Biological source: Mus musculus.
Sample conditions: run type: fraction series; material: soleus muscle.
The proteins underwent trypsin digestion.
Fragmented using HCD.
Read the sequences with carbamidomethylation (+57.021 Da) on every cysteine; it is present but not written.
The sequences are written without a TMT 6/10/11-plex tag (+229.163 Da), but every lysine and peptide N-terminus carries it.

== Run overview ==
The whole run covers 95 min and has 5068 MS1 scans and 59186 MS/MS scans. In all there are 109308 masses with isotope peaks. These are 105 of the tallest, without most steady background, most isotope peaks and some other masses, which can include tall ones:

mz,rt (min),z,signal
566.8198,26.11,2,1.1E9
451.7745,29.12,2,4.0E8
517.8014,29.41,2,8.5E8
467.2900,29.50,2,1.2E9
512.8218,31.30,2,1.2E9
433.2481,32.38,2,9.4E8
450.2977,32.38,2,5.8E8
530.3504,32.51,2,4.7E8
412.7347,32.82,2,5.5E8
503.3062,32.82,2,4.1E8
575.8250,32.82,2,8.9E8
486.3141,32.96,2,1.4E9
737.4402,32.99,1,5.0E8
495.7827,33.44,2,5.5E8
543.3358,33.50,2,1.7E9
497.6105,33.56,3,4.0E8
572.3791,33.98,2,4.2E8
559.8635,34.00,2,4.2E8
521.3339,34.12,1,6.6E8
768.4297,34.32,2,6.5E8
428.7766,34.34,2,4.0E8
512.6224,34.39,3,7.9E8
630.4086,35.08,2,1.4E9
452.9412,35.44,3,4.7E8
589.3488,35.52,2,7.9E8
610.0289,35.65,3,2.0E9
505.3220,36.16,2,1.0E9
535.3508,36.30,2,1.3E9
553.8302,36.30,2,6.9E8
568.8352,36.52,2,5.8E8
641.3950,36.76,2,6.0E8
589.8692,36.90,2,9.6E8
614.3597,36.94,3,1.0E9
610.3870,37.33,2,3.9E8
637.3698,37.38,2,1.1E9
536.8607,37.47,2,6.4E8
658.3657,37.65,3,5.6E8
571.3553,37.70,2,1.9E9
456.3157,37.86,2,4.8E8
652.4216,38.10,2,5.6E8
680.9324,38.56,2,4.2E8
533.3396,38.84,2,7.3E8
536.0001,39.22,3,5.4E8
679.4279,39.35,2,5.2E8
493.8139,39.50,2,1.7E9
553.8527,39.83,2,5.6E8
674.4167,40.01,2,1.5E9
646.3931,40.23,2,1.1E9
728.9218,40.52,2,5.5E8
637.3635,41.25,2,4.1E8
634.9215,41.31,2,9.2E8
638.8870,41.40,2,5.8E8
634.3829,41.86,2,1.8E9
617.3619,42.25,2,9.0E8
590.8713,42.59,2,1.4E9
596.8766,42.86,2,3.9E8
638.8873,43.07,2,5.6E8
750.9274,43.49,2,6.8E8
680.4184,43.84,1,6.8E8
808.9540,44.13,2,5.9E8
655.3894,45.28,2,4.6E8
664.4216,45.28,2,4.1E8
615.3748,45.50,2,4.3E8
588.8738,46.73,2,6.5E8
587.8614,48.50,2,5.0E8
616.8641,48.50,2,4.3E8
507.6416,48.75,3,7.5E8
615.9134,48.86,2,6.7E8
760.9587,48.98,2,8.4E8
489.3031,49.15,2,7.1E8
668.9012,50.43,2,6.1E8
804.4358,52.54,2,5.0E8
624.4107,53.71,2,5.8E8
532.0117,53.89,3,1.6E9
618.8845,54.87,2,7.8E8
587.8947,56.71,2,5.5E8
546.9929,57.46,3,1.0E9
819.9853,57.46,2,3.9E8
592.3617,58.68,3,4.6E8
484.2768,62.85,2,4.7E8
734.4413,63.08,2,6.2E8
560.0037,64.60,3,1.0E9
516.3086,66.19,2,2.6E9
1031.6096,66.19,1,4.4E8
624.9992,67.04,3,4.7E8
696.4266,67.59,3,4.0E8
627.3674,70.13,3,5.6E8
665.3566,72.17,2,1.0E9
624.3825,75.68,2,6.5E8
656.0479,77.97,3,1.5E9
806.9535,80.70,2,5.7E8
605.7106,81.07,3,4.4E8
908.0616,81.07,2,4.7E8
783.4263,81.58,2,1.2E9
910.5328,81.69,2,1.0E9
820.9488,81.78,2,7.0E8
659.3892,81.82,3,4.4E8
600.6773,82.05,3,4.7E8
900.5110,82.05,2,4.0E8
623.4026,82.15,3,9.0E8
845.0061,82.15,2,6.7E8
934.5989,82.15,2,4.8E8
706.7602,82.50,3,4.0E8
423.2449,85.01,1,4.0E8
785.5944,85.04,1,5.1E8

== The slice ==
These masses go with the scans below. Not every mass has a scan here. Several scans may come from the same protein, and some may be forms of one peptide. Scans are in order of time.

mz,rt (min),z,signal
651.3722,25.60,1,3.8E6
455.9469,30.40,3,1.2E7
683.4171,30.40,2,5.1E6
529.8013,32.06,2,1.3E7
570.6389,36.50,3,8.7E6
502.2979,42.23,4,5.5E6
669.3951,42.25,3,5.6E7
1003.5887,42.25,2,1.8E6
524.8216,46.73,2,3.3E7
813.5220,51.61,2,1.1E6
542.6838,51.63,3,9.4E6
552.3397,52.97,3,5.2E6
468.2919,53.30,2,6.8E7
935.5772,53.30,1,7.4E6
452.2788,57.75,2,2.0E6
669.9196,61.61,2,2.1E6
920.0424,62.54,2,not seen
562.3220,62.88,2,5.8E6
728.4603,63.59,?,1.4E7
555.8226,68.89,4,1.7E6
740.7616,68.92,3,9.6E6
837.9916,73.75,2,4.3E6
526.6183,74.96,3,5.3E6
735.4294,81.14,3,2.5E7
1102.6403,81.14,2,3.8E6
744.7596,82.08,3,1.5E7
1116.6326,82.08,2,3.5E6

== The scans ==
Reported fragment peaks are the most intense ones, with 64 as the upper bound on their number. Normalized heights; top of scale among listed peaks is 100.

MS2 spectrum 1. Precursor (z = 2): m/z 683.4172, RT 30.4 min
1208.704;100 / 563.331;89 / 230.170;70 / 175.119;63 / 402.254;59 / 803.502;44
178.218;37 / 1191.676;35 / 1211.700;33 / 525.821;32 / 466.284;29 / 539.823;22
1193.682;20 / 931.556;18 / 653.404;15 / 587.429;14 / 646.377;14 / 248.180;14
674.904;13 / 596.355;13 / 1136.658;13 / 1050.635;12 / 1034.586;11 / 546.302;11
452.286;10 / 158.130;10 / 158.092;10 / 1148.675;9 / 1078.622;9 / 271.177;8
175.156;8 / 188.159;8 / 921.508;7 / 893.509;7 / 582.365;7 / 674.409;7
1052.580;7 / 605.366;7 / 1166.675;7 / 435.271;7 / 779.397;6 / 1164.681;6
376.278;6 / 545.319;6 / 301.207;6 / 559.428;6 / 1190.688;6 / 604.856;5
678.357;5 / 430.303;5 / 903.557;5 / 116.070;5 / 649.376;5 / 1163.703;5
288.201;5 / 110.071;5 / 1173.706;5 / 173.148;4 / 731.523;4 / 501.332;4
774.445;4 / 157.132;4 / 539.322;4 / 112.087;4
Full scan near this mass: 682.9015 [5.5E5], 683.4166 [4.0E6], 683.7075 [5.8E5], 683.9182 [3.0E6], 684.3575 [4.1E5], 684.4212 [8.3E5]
Candidates: {"KTDQFLR": "firm"}
Protein: Ubiquinone biosynthesis protein COQ9, mitochondrial (Coq9, Q8K1Z0)
Labelled peaks: 175.119 (y1 +R), 288.201 (y2 +L), 435.271 (y3 +F), 563.331 (y4 +Q), 678.357 (y5 +D), 779.397 (y6 +T), 587.429 (b1 +K), 803.502 (b3 +TD), 931.556 (b4 +Q), 466.284 (b4++), 1078.622 (b5 +F), 539.823 (b5++), 596.355 (b6++ +L), 158.092 (y1-NH3), 271.177 (y2-NH3), 545.319 (y4-H2O), 546.302 (y4-NH3), 1173.706 (b6-H2O), 559.428 (a1), 1050.635 (a5), 674.409 (precursor-H2O++), 674.904 (precursor-NH3++), 112.087 (imm. R-NH3), 230.170 (intact tag)

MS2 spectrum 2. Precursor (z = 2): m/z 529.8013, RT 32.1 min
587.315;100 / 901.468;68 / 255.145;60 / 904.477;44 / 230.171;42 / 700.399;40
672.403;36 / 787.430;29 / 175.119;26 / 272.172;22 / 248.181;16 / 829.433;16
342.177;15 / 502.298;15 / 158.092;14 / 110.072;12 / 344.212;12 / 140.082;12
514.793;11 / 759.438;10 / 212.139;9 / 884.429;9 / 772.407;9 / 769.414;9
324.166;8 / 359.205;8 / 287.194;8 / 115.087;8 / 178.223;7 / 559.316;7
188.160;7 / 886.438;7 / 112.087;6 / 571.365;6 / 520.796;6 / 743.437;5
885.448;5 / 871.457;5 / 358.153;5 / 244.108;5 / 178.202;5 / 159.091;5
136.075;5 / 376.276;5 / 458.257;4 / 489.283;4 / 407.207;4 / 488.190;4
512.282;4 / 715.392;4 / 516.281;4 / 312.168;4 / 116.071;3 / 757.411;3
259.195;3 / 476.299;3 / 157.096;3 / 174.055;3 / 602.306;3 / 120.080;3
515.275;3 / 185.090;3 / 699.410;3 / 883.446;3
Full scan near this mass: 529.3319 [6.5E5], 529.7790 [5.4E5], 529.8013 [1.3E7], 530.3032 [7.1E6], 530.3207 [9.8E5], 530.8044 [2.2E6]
Candidates: {"GGWGISPR": "firm"}
Protein: Serine/threonine-protein phosphatase 2A catalytic subunit alpha isoform (Ppp2ca, P63330) (or a close relative)
Labelled peaks: 175.119 (y1 +R), 272.172 (y2 +P), 359.205 (y3 +S), 715.392 (y6 +WGI), 772.407 (y7 +G), 287.194 (b1 +G), 344.212 (b2 +G), 587.315 (b4 +WG), 700.399 (b5 +I), 787.430 (b6 +S), 158.092 (y1-NH3), 255.145 (y2-NH3), 342.177 (y3-NH3), 512.282 (b3-H2O), 769.414 (b6-H2O), 259.195 (a1), 502.298 (a3), 559.316 (a4), 672.403 (a5), 759.438 (a6), 520.796 (precursor-H2O++), 157.096 (int(SP-CO)), 185.090 (int(SP)), 244.108 (int(GW)), 112.087 (imm. R-NH3), 159.091 (imm. W), 230.171 (intact tag)

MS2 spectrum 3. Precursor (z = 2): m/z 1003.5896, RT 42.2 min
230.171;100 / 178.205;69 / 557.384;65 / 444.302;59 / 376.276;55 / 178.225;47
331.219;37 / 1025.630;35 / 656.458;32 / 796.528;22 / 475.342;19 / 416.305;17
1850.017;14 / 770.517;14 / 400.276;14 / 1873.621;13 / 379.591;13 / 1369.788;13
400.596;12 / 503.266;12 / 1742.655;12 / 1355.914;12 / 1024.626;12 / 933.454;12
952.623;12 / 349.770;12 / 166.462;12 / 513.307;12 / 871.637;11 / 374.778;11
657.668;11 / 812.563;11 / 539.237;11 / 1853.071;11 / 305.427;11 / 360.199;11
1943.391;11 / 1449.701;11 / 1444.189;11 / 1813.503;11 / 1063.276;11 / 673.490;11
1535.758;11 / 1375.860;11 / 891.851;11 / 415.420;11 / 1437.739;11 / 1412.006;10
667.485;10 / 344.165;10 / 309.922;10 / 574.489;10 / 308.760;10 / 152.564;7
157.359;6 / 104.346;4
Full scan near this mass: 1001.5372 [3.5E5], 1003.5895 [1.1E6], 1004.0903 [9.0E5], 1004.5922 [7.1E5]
Candidates: {"TLIVRPDNTYEVK": "firm"}
Protein: Calreticulin (Calr, P14211)
Labelled peaks: 376.276 (y1 +K), 475.342 (y2 +V), 331.219 (b1 +T), 444.302 (b2 +L), 557.384 (b3 +I), 656.458 (b4 +V), 812.563 (b5 +R), 1024.626 (b7 +PD), 416.305 (a2), 230.171 (intact tag)

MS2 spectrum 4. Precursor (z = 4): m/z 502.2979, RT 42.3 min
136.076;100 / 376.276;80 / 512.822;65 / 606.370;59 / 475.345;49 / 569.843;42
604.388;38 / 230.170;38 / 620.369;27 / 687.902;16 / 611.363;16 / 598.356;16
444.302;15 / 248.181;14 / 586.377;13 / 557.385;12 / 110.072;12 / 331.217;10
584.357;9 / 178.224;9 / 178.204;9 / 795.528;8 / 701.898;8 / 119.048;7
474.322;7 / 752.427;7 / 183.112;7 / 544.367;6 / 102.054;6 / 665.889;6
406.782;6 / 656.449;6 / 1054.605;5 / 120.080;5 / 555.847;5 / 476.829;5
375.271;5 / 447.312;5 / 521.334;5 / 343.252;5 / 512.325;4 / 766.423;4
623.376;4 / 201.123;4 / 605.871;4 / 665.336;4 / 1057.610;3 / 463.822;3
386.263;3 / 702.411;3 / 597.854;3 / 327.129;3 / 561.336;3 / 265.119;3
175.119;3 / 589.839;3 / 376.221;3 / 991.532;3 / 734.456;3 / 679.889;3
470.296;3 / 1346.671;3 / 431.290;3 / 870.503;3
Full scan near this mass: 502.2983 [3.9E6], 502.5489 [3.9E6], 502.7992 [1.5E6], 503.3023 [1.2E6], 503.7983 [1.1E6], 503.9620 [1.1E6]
Same neutral mass as scan 3, at another charge and at about the same time. Recurring here: scan 3's b1, b2, b3, b4, y1 and y2.
Candidates: {"TLIVRPDNTYEVK": "firm"}
Protein: Calreticulin (Calr, P14211)
Labelled peaks: 376.276 (y1 +K), 475.345 (y2 +V), 604.388 (y3 +E), 331.217 (b1 +T), 444.302 (b2 +L), 557.385 (b3 +I), 656.449 (b4 +V), 406.782 (b5++ +R), 512.822 (b7++ +PD), 569.843 (b8++ +N), 620.369 (b9++ +T), 701.898 (b10++ +Y), 766.423 (b11++ +E), 586.377 (y3-H2O), 795.528 (b5-NH3), 561.336 (b8-NH3++), 611.363 (b9-H2O++), 265.119 (int(TY)), 327.129 (int(PDN)), 102.054 (imm. E), 136.076 (imm. Y), 230.170 (intact tag)

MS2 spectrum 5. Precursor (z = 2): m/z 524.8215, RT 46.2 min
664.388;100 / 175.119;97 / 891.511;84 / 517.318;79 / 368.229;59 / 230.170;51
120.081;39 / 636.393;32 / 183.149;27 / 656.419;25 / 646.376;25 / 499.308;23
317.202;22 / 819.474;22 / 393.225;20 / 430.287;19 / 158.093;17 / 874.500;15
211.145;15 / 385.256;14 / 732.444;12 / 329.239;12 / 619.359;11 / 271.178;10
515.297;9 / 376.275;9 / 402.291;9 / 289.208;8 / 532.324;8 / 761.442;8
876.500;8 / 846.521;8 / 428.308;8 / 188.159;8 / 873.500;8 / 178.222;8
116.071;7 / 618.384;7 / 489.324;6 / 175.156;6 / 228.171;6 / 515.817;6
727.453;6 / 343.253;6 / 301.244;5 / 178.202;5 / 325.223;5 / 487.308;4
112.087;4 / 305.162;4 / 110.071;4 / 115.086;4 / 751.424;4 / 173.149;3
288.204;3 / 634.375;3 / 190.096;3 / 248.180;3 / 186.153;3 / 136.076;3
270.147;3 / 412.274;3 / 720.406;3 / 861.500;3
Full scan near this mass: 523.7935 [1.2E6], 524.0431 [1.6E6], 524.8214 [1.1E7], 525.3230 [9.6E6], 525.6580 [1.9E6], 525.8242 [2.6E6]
Candidates: {"SLSFPIR": "firm"}
Protein: Glutamate dehydrogenase 1, mitochondrial (Glud1, P26443)
Labelled peaks: 175.119 (y1 +R), 288.204 (y2 +I), 385.256 (y3 +P), 532.324 (y4 +F), 619.359 (y5 +S), 732.444 (y6 +L), 317.202 (b1 +S), 430.287 (b2 +L), 517.318 (b3 +S), 664.388 (b4 +F), 761.442 (b5 +P), 158.093 (y1-NH3), 271.178 (y2-NH3), 368.229 (y3-NH3), 515.297 (y4-NH3), 412.274 (b2-H2O), 499.308 (b3-H2O), 646.376 (b4-H2O), 289.208 (a1), 402.291 (a2), 489.324 (a3), 636.393 (a4), 515.817 (precursor-H2O++), 183.149 (int(PI-CO)), 211.145 (int(PI)), 112.087 (imm. R-NH3), 120.081 (imm. F), 230.170 (intact tag)

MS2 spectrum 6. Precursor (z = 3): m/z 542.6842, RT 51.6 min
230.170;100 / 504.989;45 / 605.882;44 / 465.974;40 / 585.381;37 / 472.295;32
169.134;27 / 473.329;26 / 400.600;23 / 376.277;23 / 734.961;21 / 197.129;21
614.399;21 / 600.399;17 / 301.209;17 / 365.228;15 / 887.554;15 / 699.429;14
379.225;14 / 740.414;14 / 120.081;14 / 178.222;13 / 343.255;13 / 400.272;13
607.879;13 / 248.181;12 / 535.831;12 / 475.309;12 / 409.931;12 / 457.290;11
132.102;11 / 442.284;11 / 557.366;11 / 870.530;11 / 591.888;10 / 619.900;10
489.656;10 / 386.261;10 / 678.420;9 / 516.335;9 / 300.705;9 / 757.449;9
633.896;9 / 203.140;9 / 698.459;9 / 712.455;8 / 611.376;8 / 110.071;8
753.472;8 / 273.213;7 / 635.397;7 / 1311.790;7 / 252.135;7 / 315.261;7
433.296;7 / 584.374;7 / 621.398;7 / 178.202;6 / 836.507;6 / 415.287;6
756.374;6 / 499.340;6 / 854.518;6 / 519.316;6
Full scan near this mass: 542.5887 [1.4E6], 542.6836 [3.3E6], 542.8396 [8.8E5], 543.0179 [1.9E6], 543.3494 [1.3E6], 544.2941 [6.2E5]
Candidates: {"LREELKPVAL": "firm"}
Protein: Lipoamide acyltransferase component of branched-chain alpha-keto acid dehydrogenase complex, mitochondrial (Dbt, P53395)
Labelled peaks: 132.102 (y1 +L), 203.140 (y2 +A), 343.255 (b1 +L), 757.449 (b4 +REE), 379.225 (b4++), 870.530 (b5 +L), 614.399 (b6++ +K), 712.455 (b8++ +PV), 633.896 (y9-NH3++), 611.376 (b3-NH3), 740.414 (b4-NH3), 605.882 (b6-NH3++), 315.261 (a1), 600.399 (a3), 230.170 (intact tag)

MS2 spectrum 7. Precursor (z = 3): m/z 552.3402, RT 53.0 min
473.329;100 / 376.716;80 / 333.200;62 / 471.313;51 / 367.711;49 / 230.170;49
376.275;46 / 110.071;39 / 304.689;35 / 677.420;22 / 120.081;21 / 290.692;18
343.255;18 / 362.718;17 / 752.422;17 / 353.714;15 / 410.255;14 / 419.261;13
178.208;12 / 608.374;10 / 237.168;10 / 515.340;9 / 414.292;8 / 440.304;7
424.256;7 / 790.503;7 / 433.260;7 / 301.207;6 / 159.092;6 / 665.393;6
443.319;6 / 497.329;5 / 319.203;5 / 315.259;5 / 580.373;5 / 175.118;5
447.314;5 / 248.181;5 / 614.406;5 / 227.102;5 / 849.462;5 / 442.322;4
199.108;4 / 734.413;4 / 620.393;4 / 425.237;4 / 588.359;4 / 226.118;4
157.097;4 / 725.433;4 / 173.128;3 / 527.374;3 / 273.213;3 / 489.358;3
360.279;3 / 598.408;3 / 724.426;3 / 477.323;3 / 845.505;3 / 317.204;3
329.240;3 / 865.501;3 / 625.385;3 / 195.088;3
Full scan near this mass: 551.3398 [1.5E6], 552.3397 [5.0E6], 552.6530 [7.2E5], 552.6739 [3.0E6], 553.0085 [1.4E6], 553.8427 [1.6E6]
Candidates: {"LQHGSILGFPK": "firm"}
Protein: Glutamate dehydrogenase 1, mitochondrial (Glud1, P26443)
Labelled peaks: 376.275 (y1 +K), 473.329 (y2 +P), 237.168 (y2++), 620.393 (y3 +F), 677.420 (y4 +G), 790.503 (y5 +L), 343.255 (b1 +L), 471.313 (b2 +Q), 608.374 (b3 +H), 304.689 (b3++), 665.393 (b4 +G), 333.200 (b4++), 752.422 (b5 +S), 376.716 (b5++), 865.501 (b6 +I), 433.260 (b6++), 734.413 (b5-H2O), 367.711 (b5-H2O++), 424.256 (b6-H2O++), 315.259 (a1), 443.319 (a2), 580.373 (a3), 724.426 (a5), 195.088 (int(HG)), 110.071 (imm. H), 120.081 (imm. F), 230.170 (intact tag)

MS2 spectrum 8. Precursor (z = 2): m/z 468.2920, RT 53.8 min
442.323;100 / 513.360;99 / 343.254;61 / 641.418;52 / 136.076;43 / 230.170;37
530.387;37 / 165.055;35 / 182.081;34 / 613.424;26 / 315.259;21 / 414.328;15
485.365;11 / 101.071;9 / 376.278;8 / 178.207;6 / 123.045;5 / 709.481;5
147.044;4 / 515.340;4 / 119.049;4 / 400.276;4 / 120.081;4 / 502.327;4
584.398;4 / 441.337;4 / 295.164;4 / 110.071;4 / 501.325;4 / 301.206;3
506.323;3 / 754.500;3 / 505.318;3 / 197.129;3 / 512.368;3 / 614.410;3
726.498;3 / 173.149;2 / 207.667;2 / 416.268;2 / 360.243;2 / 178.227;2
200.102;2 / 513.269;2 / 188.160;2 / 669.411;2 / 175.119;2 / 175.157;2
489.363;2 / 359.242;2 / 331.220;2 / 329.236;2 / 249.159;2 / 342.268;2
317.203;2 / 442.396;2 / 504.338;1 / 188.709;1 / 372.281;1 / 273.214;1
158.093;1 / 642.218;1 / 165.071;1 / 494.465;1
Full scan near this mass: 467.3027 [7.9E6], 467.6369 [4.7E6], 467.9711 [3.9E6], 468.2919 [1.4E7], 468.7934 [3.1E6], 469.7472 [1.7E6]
Candidates: {"AVLAGIY": "good"}
Protein: Ubiquinone biosynthesis protein COQ9, mitochondrial (Coq9, Q8K1Z0) (or a close relative)
Labelled peaks: 182.081 (y1 +Y), 295.164 (y2 +I), 301.206 (b1 +A), 400.276 (b2 +V), 513.360 (b3 +L), 584.398 (b4 +A), 641.418 (b5 +G), 754.500 (b6 +I), 273.214 (a1), 372.281 (a2), 485.365 (a3), 613.424 (a5), 136.076 (imm. Y), 230.170 (intact tag)

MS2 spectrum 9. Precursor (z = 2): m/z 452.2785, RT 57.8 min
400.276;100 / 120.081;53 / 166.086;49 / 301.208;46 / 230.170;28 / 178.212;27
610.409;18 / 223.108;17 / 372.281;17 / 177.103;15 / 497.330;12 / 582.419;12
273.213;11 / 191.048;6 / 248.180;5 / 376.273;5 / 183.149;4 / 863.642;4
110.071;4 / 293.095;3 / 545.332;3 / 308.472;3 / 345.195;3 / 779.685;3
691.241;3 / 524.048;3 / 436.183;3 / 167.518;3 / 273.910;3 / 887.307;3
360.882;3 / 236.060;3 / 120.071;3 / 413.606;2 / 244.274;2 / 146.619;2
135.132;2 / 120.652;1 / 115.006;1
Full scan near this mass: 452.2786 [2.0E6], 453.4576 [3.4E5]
Candidates: {"AVPLAGF": "firm"}
Protein: [Pyruvate dehydrogenase (acetyl-transferring)] kinase isozyme 1, mitochondrial (Pdk1, Q8BFP9)
Labelled peaks: 166.086 (y1 +F), 223.108 (y2 +G), 301.208 (b1 +A), 400.276 (b2 +V), 497.330 (b3 +P), 610.409 (b4 +L), 273.213 (a1), 372.281 (a2), 582.419 (a4), 120.081 (imm. F), 230.170 (intact tag)

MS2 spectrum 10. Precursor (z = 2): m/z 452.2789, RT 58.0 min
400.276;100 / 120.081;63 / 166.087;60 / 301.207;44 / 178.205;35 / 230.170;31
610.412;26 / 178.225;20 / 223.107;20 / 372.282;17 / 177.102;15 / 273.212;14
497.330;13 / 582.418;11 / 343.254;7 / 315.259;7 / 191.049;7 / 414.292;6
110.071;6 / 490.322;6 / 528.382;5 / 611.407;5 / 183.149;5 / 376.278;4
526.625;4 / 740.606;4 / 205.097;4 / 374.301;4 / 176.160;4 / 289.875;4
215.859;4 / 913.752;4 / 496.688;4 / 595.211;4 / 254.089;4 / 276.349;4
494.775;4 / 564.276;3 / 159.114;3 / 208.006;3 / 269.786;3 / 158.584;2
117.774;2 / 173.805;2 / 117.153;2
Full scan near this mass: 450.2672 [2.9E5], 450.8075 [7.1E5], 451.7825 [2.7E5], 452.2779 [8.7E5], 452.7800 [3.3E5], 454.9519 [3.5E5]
The same precursor as scan 9 and at about the same time. The peaks in common include scan 9's b1, b2, b3, b4, y1 and y2.
Candidates: {"AVPLAGF": "firm"}
Protein: [Pyruvate dehydrogenase (acetyl-transferring)] kinase isozyme 1, mitochondrial (Pdk1, Q8BFP9)
Labelled peaks: 166.087 (y1 +F), 223.107 (y2 +G), 301.207 (b1 +A), 400.276 (b2 +V), 497.330 (b3 +P), 610.412 (b4 +L), 205.097 (y2-H2O), 273.212 (a1), 372.282 (a2), 582.418 (a4), 120.081 (imm. F), 230.170 (intact tag)

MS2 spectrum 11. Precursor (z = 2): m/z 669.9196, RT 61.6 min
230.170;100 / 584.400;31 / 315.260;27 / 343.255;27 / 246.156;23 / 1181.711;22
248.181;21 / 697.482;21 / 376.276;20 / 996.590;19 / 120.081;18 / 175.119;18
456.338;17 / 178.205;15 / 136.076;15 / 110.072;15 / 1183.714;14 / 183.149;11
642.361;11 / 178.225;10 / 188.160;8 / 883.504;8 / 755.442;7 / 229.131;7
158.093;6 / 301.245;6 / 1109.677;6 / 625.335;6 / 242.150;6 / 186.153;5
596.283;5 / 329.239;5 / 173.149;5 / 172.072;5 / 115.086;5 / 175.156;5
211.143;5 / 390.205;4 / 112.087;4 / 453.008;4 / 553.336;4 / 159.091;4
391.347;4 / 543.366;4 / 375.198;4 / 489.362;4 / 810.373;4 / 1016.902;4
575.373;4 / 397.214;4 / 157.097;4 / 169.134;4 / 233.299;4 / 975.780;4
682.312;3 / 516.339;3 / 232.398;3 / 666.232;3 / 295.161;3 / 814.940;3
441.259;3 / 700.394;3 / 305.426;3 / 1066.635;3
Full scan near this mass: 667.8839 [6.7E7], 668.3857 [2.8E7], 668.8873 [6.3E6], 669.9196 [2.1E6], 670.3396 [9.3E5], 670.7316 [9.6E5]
Candidates: {"ILQLPIGEAR": "firm"}
Protein: Ribosome-releasing factor 2, mitochondrial (Gfm2, Q8R2Q4)
Labelled peaks: 175.119 (y1 +R), 246.156 (y2 +A), 375.198 (y3 +E), 642.361 (y6 +PIG), 755.442 (y7 +L), 883.504 (y8 +Q), 996.590 (y9 +L), 343.255 (b1 +I), 456.338 (b2 +L), 584.400 (b3 +Q), 697.482 (b4 +L), 158.093 (y1-NH3), 229.131 (y2-NH3), 625.335 (y6-NH3), 315.260 (a1), 112.087 (imm. R-NH3), 230.170 (intact tag)

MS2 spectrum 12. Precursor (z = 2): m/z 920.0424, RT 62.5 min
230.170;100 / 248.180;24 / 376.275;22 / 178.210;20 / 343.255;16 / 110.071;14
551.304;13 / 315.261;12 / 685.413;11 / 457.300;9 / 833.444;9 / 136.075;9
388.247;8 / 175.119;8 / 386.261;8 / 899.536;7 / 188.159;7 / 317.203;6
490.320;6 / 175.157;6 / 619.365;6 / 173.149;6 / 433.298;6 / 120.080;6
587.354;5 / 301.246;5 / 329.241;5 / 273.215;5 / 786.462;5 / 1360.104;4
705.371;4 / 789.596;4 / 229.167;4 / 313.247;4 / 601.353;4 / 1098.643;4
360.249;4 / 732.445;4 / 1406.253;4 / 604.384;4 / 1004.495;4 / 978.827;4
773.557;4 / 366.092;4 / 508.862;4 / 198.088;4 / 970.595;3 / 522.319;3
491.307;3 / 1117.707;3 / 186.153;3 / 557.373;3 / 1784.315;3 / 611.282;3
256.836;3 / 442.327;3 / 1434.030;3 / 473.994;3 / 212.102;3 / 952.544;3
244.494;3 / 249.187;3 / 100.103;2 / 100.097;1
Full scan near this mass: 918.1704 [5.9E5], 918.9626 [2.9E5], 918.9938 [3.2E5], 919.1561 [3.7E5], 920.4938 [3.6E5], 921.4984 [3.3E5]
Candidates: {"LNLDTLAQHLDK": "firm"}
Protein: sn-1-specific diacylglycerol lipase ABHD11 (Abhd11, Q8K4F5)
Labelled peaks: 376.275 (y1 +K), 491.307 (y2 +D), 604.384 (y3 +L), 343.255 (b1 +L), 457.300 (b2 +N), 685.413 (b4 +LD), 786.462 (b5 +T), 899.536 (b6 +L), 970.595 (b7 +A), 1098.643 (b8 +Q), 587.354 (y3-NH3), 315.261 (a1), 110.071 (imm. H), 230.170 (intact tag)

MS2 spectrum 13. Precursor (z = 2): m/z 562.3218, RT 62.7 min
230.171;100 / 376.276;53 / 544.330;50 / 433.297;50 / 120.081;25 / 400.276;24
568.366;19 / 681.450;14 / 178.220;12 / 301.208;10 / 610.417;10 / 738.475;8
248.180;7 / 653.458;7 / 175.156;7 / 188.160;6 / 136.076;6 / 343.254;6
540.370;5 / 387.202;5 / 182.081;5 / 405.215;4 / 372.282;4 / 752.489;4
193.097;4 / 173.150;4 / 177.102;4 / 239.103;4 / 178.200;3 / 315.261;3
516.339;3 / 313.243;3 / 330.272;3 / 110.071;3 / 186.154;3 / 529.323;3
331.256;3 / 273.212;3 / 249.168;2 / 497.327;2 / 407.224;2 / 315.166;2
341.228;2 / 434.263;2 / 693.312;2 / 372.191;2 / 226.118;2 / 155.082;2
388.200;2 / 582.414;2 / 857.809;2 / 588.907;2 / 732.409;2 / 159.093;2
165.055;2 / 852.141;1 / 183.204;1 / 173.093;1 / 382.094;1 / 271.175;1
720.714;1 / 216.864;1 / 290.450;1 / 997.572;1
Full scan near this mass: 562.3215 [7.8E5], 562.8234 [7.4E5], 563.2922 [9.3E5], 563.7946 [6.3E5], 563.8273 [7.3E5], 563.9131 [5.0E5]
Compared with scan 10, this peptide measures about 220.09 Da heavier. Shared peaks include that scan's b1, b2, b3 and b4.
Candidates: {"AVPLAGFGY": "firm"}
Protein: [Pyruvate dehydrogenase (acetyl-transferring)] kinase isozyme 1, mitochondrial (Pdk1, Q8BFP9)
Labelled peaks: 182.081 (y1 +Y), 239.103 (y2 +G), 301.208 (b1 +A), 400.276 (b2 +V), 497.327 (b3 +P), 610.417 (b4 +L), 681.450 (b5 +A), 738.475 (b6 +G), 273.212 (a1), 372.282 (a2), 653.458 (a5), 120.081 (imm. F), 136.076 (imm. Y), 230.171 (intact tag)

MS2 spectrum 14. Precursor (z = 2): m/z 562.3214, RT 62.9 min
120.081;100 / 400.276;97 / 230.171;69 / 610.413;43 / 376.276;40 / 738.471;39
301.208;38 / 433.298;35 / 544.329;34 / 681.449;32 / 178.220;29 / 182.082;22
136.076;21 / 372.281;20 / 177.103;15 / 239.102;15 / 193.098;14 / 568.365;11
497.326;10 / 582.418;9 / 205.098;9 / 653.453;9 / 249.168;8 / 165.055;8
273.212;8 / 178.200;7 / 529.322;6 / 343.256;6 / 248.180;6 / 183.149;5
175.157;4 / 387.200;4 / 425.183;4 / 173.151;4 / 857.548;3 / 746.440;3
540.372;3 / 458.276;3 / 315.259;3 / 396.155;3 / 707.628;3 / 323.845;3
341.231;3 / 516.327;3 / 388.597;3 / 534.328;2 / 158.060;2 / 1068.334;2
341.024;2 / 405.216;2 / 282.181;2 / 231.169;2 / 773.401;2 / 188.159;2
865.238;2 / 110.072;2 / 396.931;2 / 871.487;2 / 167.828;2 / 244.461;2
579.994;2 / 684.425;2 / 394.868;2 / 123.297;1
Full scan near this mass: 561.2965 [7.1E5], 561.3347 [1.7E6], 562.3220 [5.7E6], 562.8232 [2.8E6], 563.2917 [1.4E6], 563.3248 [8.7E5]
Same precursor as scan 13 and at about the same time. The peaks in common include scan 13's b1, b2, b3, b4, b5, b6, y1 and y2.
Candidates: {"AVPLAGFGY": "firm"}
Protein: [Pyruvate dehydrogenase (acetyl-transferring)] kinase isozyme 1, mitochondrial (Pdk1, Q8BFP9)
Labelled peaks: 182.082 (y1 +Y), 239.102 (y2 +G), 301.208 (b1 +A), 400.276 (b2 +V), 497.326 (b3 +P), 610.413 (b4 +L), 681.449 (b5 +A), 738.471 (b6 +G), 425.183 (y4-H2O), 273.212 (a1), 372.281 (a2), 582.418 (a4), 653.453 (a5), 177.103 (int(GF-CO)), 205.098 (int(GF)), 282.181 (int(PLA)), 120.081 (imm. F), 136.076 (imm. Y), 230.171 (intact tag)

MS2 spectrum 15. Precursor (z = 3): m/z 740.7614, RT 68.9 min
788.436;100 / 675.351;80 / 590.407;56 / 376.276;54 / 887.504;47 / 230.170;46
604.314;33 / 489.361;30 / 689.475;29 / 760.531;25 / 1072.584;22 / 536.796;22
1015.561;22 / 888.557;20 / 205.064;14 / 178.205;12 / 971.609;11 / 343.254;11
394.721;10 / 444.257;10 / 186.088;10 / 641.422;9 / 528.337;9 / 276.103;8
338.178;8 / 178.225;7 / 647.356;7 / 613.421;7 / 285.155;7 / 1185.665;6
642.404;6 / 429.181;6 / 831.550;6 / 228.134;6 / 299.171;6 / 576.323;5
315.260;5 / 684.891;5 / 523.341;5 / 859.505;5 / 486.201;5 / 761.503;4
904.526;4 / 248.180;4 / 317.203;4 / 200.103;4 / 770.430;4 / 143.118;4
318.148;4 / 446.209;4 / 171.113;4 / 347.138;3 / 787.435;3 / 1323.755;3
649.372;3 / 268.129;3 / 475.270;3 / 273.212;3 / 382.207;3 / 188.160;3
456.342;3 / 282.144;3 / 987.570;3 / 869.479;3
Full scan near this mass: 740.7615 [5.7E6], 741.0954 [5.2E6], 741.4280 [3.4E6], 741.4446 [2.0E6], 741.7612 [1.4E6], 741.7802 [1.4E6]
Candidates: {"STGEALVQGLM(ox)GAAVTLK": "firm"}
Protein: Ubiquinone biosynthesis protein COQ9, mitochondrial (Coq9, Q8K1Z0)
Labelled peaks: 376.276 (y1 +K), 489.361 (y2 +L), 590.407 (y3 +T), 689.475 (y4 +V), 831.550 (y6 +AA), 317.203 (b1 +S), 475.270 (b3 +TG), 604.314 (b4 +E), 675.351 (b5 +A), 788.436 (b6 +L), 887.504 (b7 +V), 1015.561 (b8 +Q), 1072.584 (b9 +G), 1185.665 (b10 +L), 971.609 (y8-CH4SO), 770.430 (b6-H2O), 576.323 (a4), 647.356 (a5), 859.505 (a7), 987.570 (a8), 143.118 (int(GL-CO)), 171.113 (int(GL)), 186.088 (int(QG)), 200.103 (int(GAA)), 205.064 (int(M(ox)G)), 228.134 (int(VQ)), 276.103 (int(M(ox)GA)), 285.155 (int(VQG)), 299.171 (int(QGL)), 318.148 (int(GLM(ox))), 347.138 (int(M(ox)GAA)), 446.209 (int(QGLM(ox))), 230.170 (intact tag)

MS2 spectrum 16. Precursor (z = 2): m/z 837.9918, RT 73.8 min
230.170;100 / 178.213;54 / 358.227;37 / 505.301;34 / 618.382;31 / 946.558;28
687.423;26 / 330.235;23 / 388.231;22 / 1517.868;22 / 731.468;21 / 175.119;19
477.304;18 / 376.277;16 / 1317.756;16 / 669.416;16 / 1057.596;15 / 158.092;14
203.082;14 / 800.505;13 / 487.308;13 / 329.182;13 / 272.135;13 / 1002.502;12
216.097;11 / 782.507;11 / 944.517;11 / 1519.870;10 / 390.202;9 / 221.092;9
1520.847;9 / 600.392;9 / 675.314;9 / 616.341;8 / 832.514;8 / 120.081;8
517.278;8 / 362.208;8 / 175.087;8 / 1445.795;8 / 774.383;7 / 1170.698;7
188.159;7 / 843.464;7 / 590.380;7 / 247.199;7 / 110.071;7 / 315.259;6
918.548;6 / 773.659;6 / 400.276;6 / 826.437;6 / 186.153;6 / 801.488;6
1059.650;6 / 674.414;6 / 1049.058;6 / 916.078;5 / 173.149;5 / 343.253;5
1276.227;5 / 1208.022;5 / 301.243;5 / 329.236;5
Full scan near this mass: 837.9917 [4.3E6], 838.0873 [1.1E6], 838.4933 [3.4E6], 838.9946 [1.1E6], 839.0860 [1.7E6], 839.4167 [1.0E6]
Candidates: {"QFLLTNLVEVGGR": "firm"}
Protein: sn-1-specific diacylglycerol lipase ABHD11 (Abhd11, Q8K4F5)
Labelled peaks: 175.119 (y1 +R), 388.231 (y4 +VGG), 517.278 (y5 +E), 616.341 (y6 +V), 843.464 (y8 +NL), 944.517 (y9 +T), 1057.596 (y10 +L), 1170.698 (y11 +L), 1317.756 (y12 +F), 358.227 (b1 +Q), 505.301 (b2 +F), 618.382 (b3 +L), 731.468 (b4 +L), 832.514 (b5 +T), 946.558 (b6 +N), 1059.650 (b7 +L), 158.092 (y1-NH3), 272.135 (y3-NH3), 826.437 (y8-NH3), 330.235 (a1), 477.304 (a2), 590.380 (a3), 216.097 (int(TN)), 329.182 (int(LTN)), 120.081 (imm. F), 230.170 (intact tag)

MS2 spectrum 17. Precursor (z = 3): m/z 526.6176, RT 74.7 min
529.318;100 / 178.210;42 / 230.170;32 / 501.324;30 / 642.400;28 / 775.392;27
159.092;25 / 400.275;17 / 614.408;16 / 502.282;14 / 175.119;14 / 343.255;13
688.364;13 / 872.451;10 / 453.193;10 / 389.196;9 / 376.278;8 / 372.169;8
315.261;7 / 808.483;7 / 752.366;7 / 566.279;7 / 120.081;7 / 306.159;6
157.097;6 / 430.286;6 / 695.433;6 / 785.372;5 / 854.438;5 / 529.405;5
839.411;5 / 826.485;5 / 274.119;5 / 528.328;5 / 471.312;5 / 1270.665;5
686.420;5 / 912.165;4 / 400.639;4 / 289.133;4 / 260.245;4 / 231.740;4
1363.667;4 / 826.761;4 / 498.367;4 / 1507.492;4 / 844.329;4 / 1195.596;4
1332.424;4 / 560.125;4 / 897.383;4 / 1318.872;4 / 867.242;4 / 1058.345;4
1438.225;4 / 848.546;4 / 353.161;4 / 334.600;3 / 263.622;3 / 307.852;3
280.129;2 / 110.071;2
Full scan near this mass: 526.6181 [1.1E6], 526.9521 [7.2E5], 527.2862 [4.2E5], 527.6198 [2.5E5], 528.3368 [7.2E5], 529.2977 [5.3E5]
Candidates: {"LGELPSWIM(ox)MR": "firm"}
Protein: ATP synthase F(0) complex subunit f, mitochondrial (Atp5mf, P56135)
Labelled peaks: 175.119 (y1 +R), 306.159 (y2 +M), 453.193 (y3 +M(ox)), 566.279 (y4 +I), 343.255 (b1 +L), 400.275 (b2 +G), 529.318 (b3 +E), 642.400 (b4 +L), 826.485 (b6 +PS), 289.133 (y2-NH3), 389.196 (y3-CH4SO), 502.282 (y4-CH4SO), 688.364 (y5-CH4SO), 775.392 (y6-CH4SO), 808.483 (b6-H2O), 315.261 (a1), 501.324 (a3), 614.408 (a4), 274.119 (int(SW)), 159.092 (imm. W), 230.170 (intact tag)

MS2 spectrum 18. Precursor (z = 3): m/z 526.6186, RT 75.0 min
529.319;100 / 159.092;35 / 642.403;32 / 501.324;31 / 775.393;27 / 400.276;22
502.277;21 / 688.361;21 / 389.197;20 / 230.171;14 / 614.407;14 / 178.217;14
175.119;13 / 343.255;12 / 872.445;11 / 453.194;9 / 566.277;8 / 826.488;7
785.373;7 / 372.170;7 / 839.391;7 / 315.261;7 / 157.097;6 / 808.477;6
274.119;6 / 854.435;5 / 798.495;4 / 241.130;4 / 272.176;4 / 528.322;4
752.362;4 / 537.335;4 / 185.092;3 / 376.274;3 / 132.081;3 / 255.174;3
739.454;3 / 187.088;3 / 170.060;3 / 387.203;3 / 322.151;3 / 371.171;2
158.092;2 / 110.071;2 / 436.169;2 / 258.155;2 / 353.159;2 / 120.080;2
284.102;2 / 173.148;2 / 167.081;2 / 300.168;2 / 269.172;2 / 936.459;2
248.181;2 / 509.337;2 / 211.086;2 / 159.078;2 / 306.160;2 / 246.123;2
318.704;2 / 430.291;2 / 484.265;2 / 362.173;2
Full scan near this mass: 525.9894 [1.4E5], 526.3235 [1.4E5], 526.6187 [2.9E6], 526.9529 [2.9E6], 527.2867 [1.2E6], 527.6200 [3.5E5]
The same precursor as scan 17 and at about the same time. Shared peaks include that scan's b2, b3, b4, b6, y1, y2, y3 and y4.
Candidates: {"LGELPSWIM(ox)MR": "fair", "LGELPSWIMM(ox)R": "speculative"}
Same sequence; the site is what is uncertain.
Protein: ATP synthase F(0) complex subunit f, mitochondrial (Atp5mf, P56135)
Labelled peaks (first sequence): 175.119 (y1 +R), 306.160 (y2 +M), 453.194 (y3 +M(ox)), 566.277 (y4 +I), 752.362 (y5 +W), 839.391 (y6 +S), 343.255 (b1 +L), 400.276 (b2 +G), 529.319 (b3 +E), 642.403 (b4 +L), 739.454 (b5 +P), 826.488 (b6 +S), 158.092 (y1-NH3), 389.197 (y3-CH4SO), 436.169 (y3-NH3), 688.361 (y5-CH4SO), 775.393 (y6-CH4SO), 872.445 (y7-CH4SO), 808.477 (b6-H2O), 315.261 (a1), 501.324 (a3), 614.407 (a4), 798.495 (a6), 157.097 (int(PS-CO)), 167.081 (int(PS-H2O)), 185.092 (int(PS)), 246.123 (int(SW-CO)), 274.119 (int(SW)), 353.159 (int(PSW-H2O)), 371.171 (int(PSW)), 387.203 (int(SWI)), 159.092 (imm. W), 230.171 (intact tag)

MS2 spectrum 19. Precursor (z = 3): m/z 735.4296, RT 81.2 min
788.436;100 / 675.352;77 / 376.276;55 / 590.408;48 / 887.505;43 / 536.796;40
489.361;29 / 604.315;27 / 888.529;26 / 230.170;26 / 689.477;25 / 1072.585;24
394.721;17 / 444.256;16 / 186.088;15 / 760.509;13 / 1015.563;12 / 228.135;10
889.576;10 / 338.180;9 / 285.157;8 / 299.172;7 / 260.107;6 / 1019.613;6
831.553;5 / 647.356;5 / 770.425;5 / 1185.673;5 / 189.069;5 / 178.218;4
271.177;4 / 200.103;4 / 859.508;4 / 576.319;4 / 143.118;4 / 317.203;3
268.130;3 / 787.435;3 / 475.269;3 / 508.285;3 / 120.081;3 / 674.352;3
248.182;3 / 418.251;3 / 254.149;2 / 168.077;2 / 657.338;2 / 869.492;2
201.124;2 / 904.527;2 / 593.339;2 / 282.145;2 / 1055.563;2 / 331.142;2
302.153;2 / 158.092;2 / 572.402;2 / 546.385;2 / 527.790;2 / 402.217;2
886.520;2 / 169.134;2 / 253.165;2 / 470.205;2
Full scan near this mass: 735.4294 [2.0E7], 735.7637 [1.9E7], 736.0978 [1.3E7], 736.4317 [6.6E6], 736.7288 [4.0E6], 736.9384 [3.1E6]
Compared with scan 15, the neutral mass is about 16.00 Da lighter. Recurring here: that scan's b8, b9, b10, y1, y2, y3, y4 and y6.
Candidates: {"STGEALVQGLMGAAVTLK": "firm"}
Protein: Ubiquinone biosynthesis protein COQ9, mitochondrial (Coq9, Q8K1Z0)
Labelled peaks: 376.276 (y1 +K), 489.361 (y2 +L), 590.408 (y3 +T), 689.477 (y4 +V), 760.509 (y5 +A), 831.553 (y6 +A), 1019.613 (y8 +MG), 317.203 (b1 +S), 418.251 (b2 +T), 475.269 (b3 +G), 604.315 (b4 +E), 675.352 (b5 +A), 788.436 (b6 +L), 887.505 (b7 +V), 1015.563 (b8 +Q), 1072.585 (b9 +G), 1185.673 (b10 +L), 572.402 (y3-H2O), 657.338 (b5-H2O), 770.425 (b6-H2O), 869.492 (b7-H2O), 1055.563 (b9-NH3), 576.319 (a4), 647.356 (a5), 859.508 (a7), 158.092 (int(QG-CO)), 186.088 (int(QG)), 189.069 (int(MG)), 200.103 (int(GAA)), 201.124 (int(VT)), 228.135 (int(VQ)), 260.107 (int(MGA)), 285.157 (int(VQG)), 299.172 (int(QGL)), 302.153 (int(GLM)), 331.142 (int(MGAA)), 230.170 (intact tag)

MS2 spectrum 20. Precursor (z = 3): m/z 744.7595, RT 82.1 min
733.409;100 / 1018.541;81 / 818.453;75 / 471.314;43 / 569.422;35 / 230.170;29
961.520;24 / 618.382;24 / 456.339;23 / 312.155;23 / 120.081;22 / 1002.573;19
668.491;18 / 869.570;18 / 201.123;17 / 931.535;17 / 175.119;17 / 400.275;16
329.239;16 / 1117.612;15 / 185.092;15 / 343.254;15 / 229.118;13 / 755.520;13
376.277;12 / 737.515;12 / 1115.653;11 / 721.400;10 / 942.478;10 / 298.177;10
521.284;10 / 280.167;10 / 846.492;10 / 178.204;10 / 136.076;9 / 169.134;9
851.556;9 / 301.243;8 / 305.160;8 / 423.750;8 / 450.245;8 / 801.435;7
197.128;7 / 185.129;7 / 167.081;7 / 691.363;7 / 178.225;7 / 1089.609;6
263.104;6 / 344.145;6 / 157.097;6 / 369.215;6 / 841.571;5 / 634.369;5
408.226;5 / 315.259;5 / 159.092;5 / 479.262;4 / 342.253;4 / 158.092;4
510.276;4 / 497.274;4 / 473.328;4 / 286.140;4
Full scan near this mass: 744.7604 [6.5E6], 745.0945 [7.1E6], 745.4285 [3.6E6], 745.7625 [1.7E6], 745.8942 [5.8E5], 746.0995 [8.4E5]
Candidates: {"VAAFDLDGVLALPSIAGAFR": "firm"}
Protein: Bifunctional epoxide hydrolase 2 (Ephx2, P34914)
Labelled peaks: 175.119 (y1 +R), 450.245 (y4 +GAF), 521.284 (y5 +A), 634.369 (y6 +I), 721.400 (y7 +S), 818.453 (y8 +P), 931.535 (y9 +L), 1002.573 (y10 +A), 1115.653 (y11 +L), 329.239 (b1 +V), 400.275 (b2 +A), 471.314 (b3 +A), 618.382 (b4 +F), 733.409 (b5 +D), 846.492 (b6 +L), 961.520 (b7 +D), 1018.541 (b8 +G), 1117.612 (b9 +V), 158.092 (y1-NH3), 305.160 (y2-NH3), 301.243 (a1), 1089.609 (a9), 157.097 (int(GV)), 167.081 (int(PS-H2O)), 185.092 (int(PS)), 185.129 (int(LA)), 201.123 (int(SI)), 229.118 (int(DL)), 263.104 (int(FD)), 280.167 (int(LPS-H2O)), 286.140 (int(LDG)), 298.177 (int(LPS)), 344.145 (int(DLD)), 369.215 (int(ALPS)), 497.274 (int(PSIAGA)), 120.081 (imm. F), 230.170 (intact tag)

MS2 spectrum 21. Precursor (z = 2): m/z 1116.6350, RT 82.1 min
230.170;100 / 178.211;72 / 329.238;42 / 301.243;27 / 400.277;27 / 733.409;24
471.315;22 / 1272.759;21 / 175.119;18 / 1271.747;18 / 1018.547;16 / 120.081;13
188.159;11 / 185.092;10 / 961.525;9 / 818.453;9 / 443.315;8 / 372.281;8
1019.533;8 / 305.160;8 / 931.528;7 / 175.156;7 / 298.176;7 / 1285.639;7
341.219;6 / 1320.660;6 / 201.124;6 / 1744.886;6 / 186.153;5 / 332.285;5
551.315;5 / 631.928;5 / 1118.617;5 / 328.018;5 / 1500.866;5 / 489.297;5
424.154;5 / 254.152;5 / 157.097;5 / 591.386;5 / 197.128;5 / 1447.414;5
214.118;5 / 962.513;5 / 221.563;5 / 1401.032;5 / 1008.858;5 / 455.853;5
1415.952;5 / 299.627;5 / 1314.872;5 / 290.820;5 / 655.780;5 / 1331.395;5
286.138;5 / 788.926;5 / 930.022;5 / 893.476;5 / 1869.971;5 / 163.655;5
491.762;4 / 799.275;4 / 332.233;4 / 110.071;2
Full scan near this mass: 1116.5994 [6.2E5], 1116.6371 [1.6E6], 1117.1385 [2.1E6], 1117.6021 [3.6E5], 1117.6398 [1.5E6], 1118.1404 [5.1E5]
The same neutral mass as scan 20, in a different charge state and at about the same time. Recurring here: that scan's b2, b3, b5, b7, b8, y1, y8 and y9.
Candidates: {"VAAFDLDGVLALPSIAGAFR": "good"}
Protein: Bifunctional epoxide hydrolase 2 (Ephx2, P34914)
Labelled peaks: 175.119 (y1 +R), 818.453 (y8), 931.528 (y9 +L), 1271.747 (y13), 329.238 (b1 +V), 400.277 (b2 +A), 471.315 (b3 +A), 733.409 (b5 +FD), 961.525 (b7 +LD), 1018.547 (b8 +G), 305.160 (y2-NH3), 301.243 (a1), 372.281 (a2), 443.315 (a3), 286.138 (int(LDG)), 298.176 (int(LPS)), 341.219 (int(GVLA)), 120.081 (imm. F), 230.170 (intact tag), 1272.759 (y13 M+1)

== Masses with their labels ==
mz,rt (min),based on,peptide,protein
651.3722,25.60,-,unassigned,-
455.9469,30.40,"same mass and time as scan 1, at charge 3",KTDQFLR,Coq9
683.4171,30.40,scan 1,KTDQFLR,Coq9
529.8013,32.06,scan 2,GGWGISPR,Ppp2ca (or a close relative)
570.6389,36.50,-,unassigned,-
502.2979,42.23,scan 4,TLIVRPDNTYEVK,Calr
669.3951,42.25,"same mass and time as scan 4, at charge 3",TLIVRPDNTYEVK,Calr
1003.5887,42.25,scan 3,TLIVRPDNTYEVK,Calr
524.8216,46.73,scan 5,SLSFPIR,Glud1
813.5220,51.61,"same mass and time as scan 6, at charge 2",LREELKPVAL,Dbt
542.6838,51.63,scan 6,LREELKPVAL,Dbt
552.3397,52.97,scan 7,LQHGSILGFPK,Glud1
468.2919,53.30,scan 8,AVLAGIY,Coq9 (or a close relative)
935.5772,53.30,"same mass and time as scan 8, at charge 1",AVLAGIY,Coq9 (or a close relative)
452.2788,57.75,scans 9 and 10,AVPLAGF,Pdk1
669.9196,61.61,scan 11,ILQLPIGEAR,Gfm2
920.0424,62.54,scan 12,LNLDTLAQHLDK,Abhd11
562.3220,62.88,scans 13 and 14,AVPLAGFGY,Pdk1
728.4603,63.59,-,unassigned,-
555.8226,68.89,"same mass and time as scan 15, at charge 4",STGEALVQGLM(ox)GAAVTLK,Coq9
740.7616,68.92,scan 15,STGEALVQGLM(ox)GAAVTLK,Coq9
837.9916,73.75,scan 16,QFLLTNLVEVGGR,Abhd11
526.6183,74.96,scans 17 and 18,LGELPSWIM(ox)MR,Atp5mf
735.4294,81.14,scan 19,STGEALVQGLMGAAVTLK,Coq9
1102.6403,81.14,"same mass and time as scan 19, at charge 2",STGEALVQGLMGAAVTLK,Coq9
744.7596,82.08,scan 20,VAAFDLDGVLALPSIAGAFR,Ephx2
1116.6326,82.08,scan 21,VAAFDLDGVLALPSIAGAFR,Ephx2

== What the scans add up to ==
- Scans 1, 8, 15 and 19: 3 peptides of Ubiquinone biosynthesis protein COQ9, mitochondrial (Coq9, Q8K1Z0). These scans cover residues 172-178, 240-246 and 287-304 of its 313 residues. 1 of the peptides could also come from a close relative.
- Scans 5 and 7: 2 peptides of Glutamate dehydrogenase 1, mitochondrial (Glud1, P26443). These scans cover residues 117-123 and 353-363 of its 558 residues.
- Scans 9, 10, 13 and 14: 2 peptides of [Pyruvate dehydrogenase (acetyl-transferring)] kinase isozyme 1, mitochondrial (Pdk1, Q8BFP9). These scans cover residues 347-355 of its 434 residues.
- Scans 12 and 16: 2 peptides of sn-1-specific diacylglycerol lipase ABHD11 (Abhd11, Q8K4F5). These scans cover residues 209-221 and 226-237 of its 307 residues.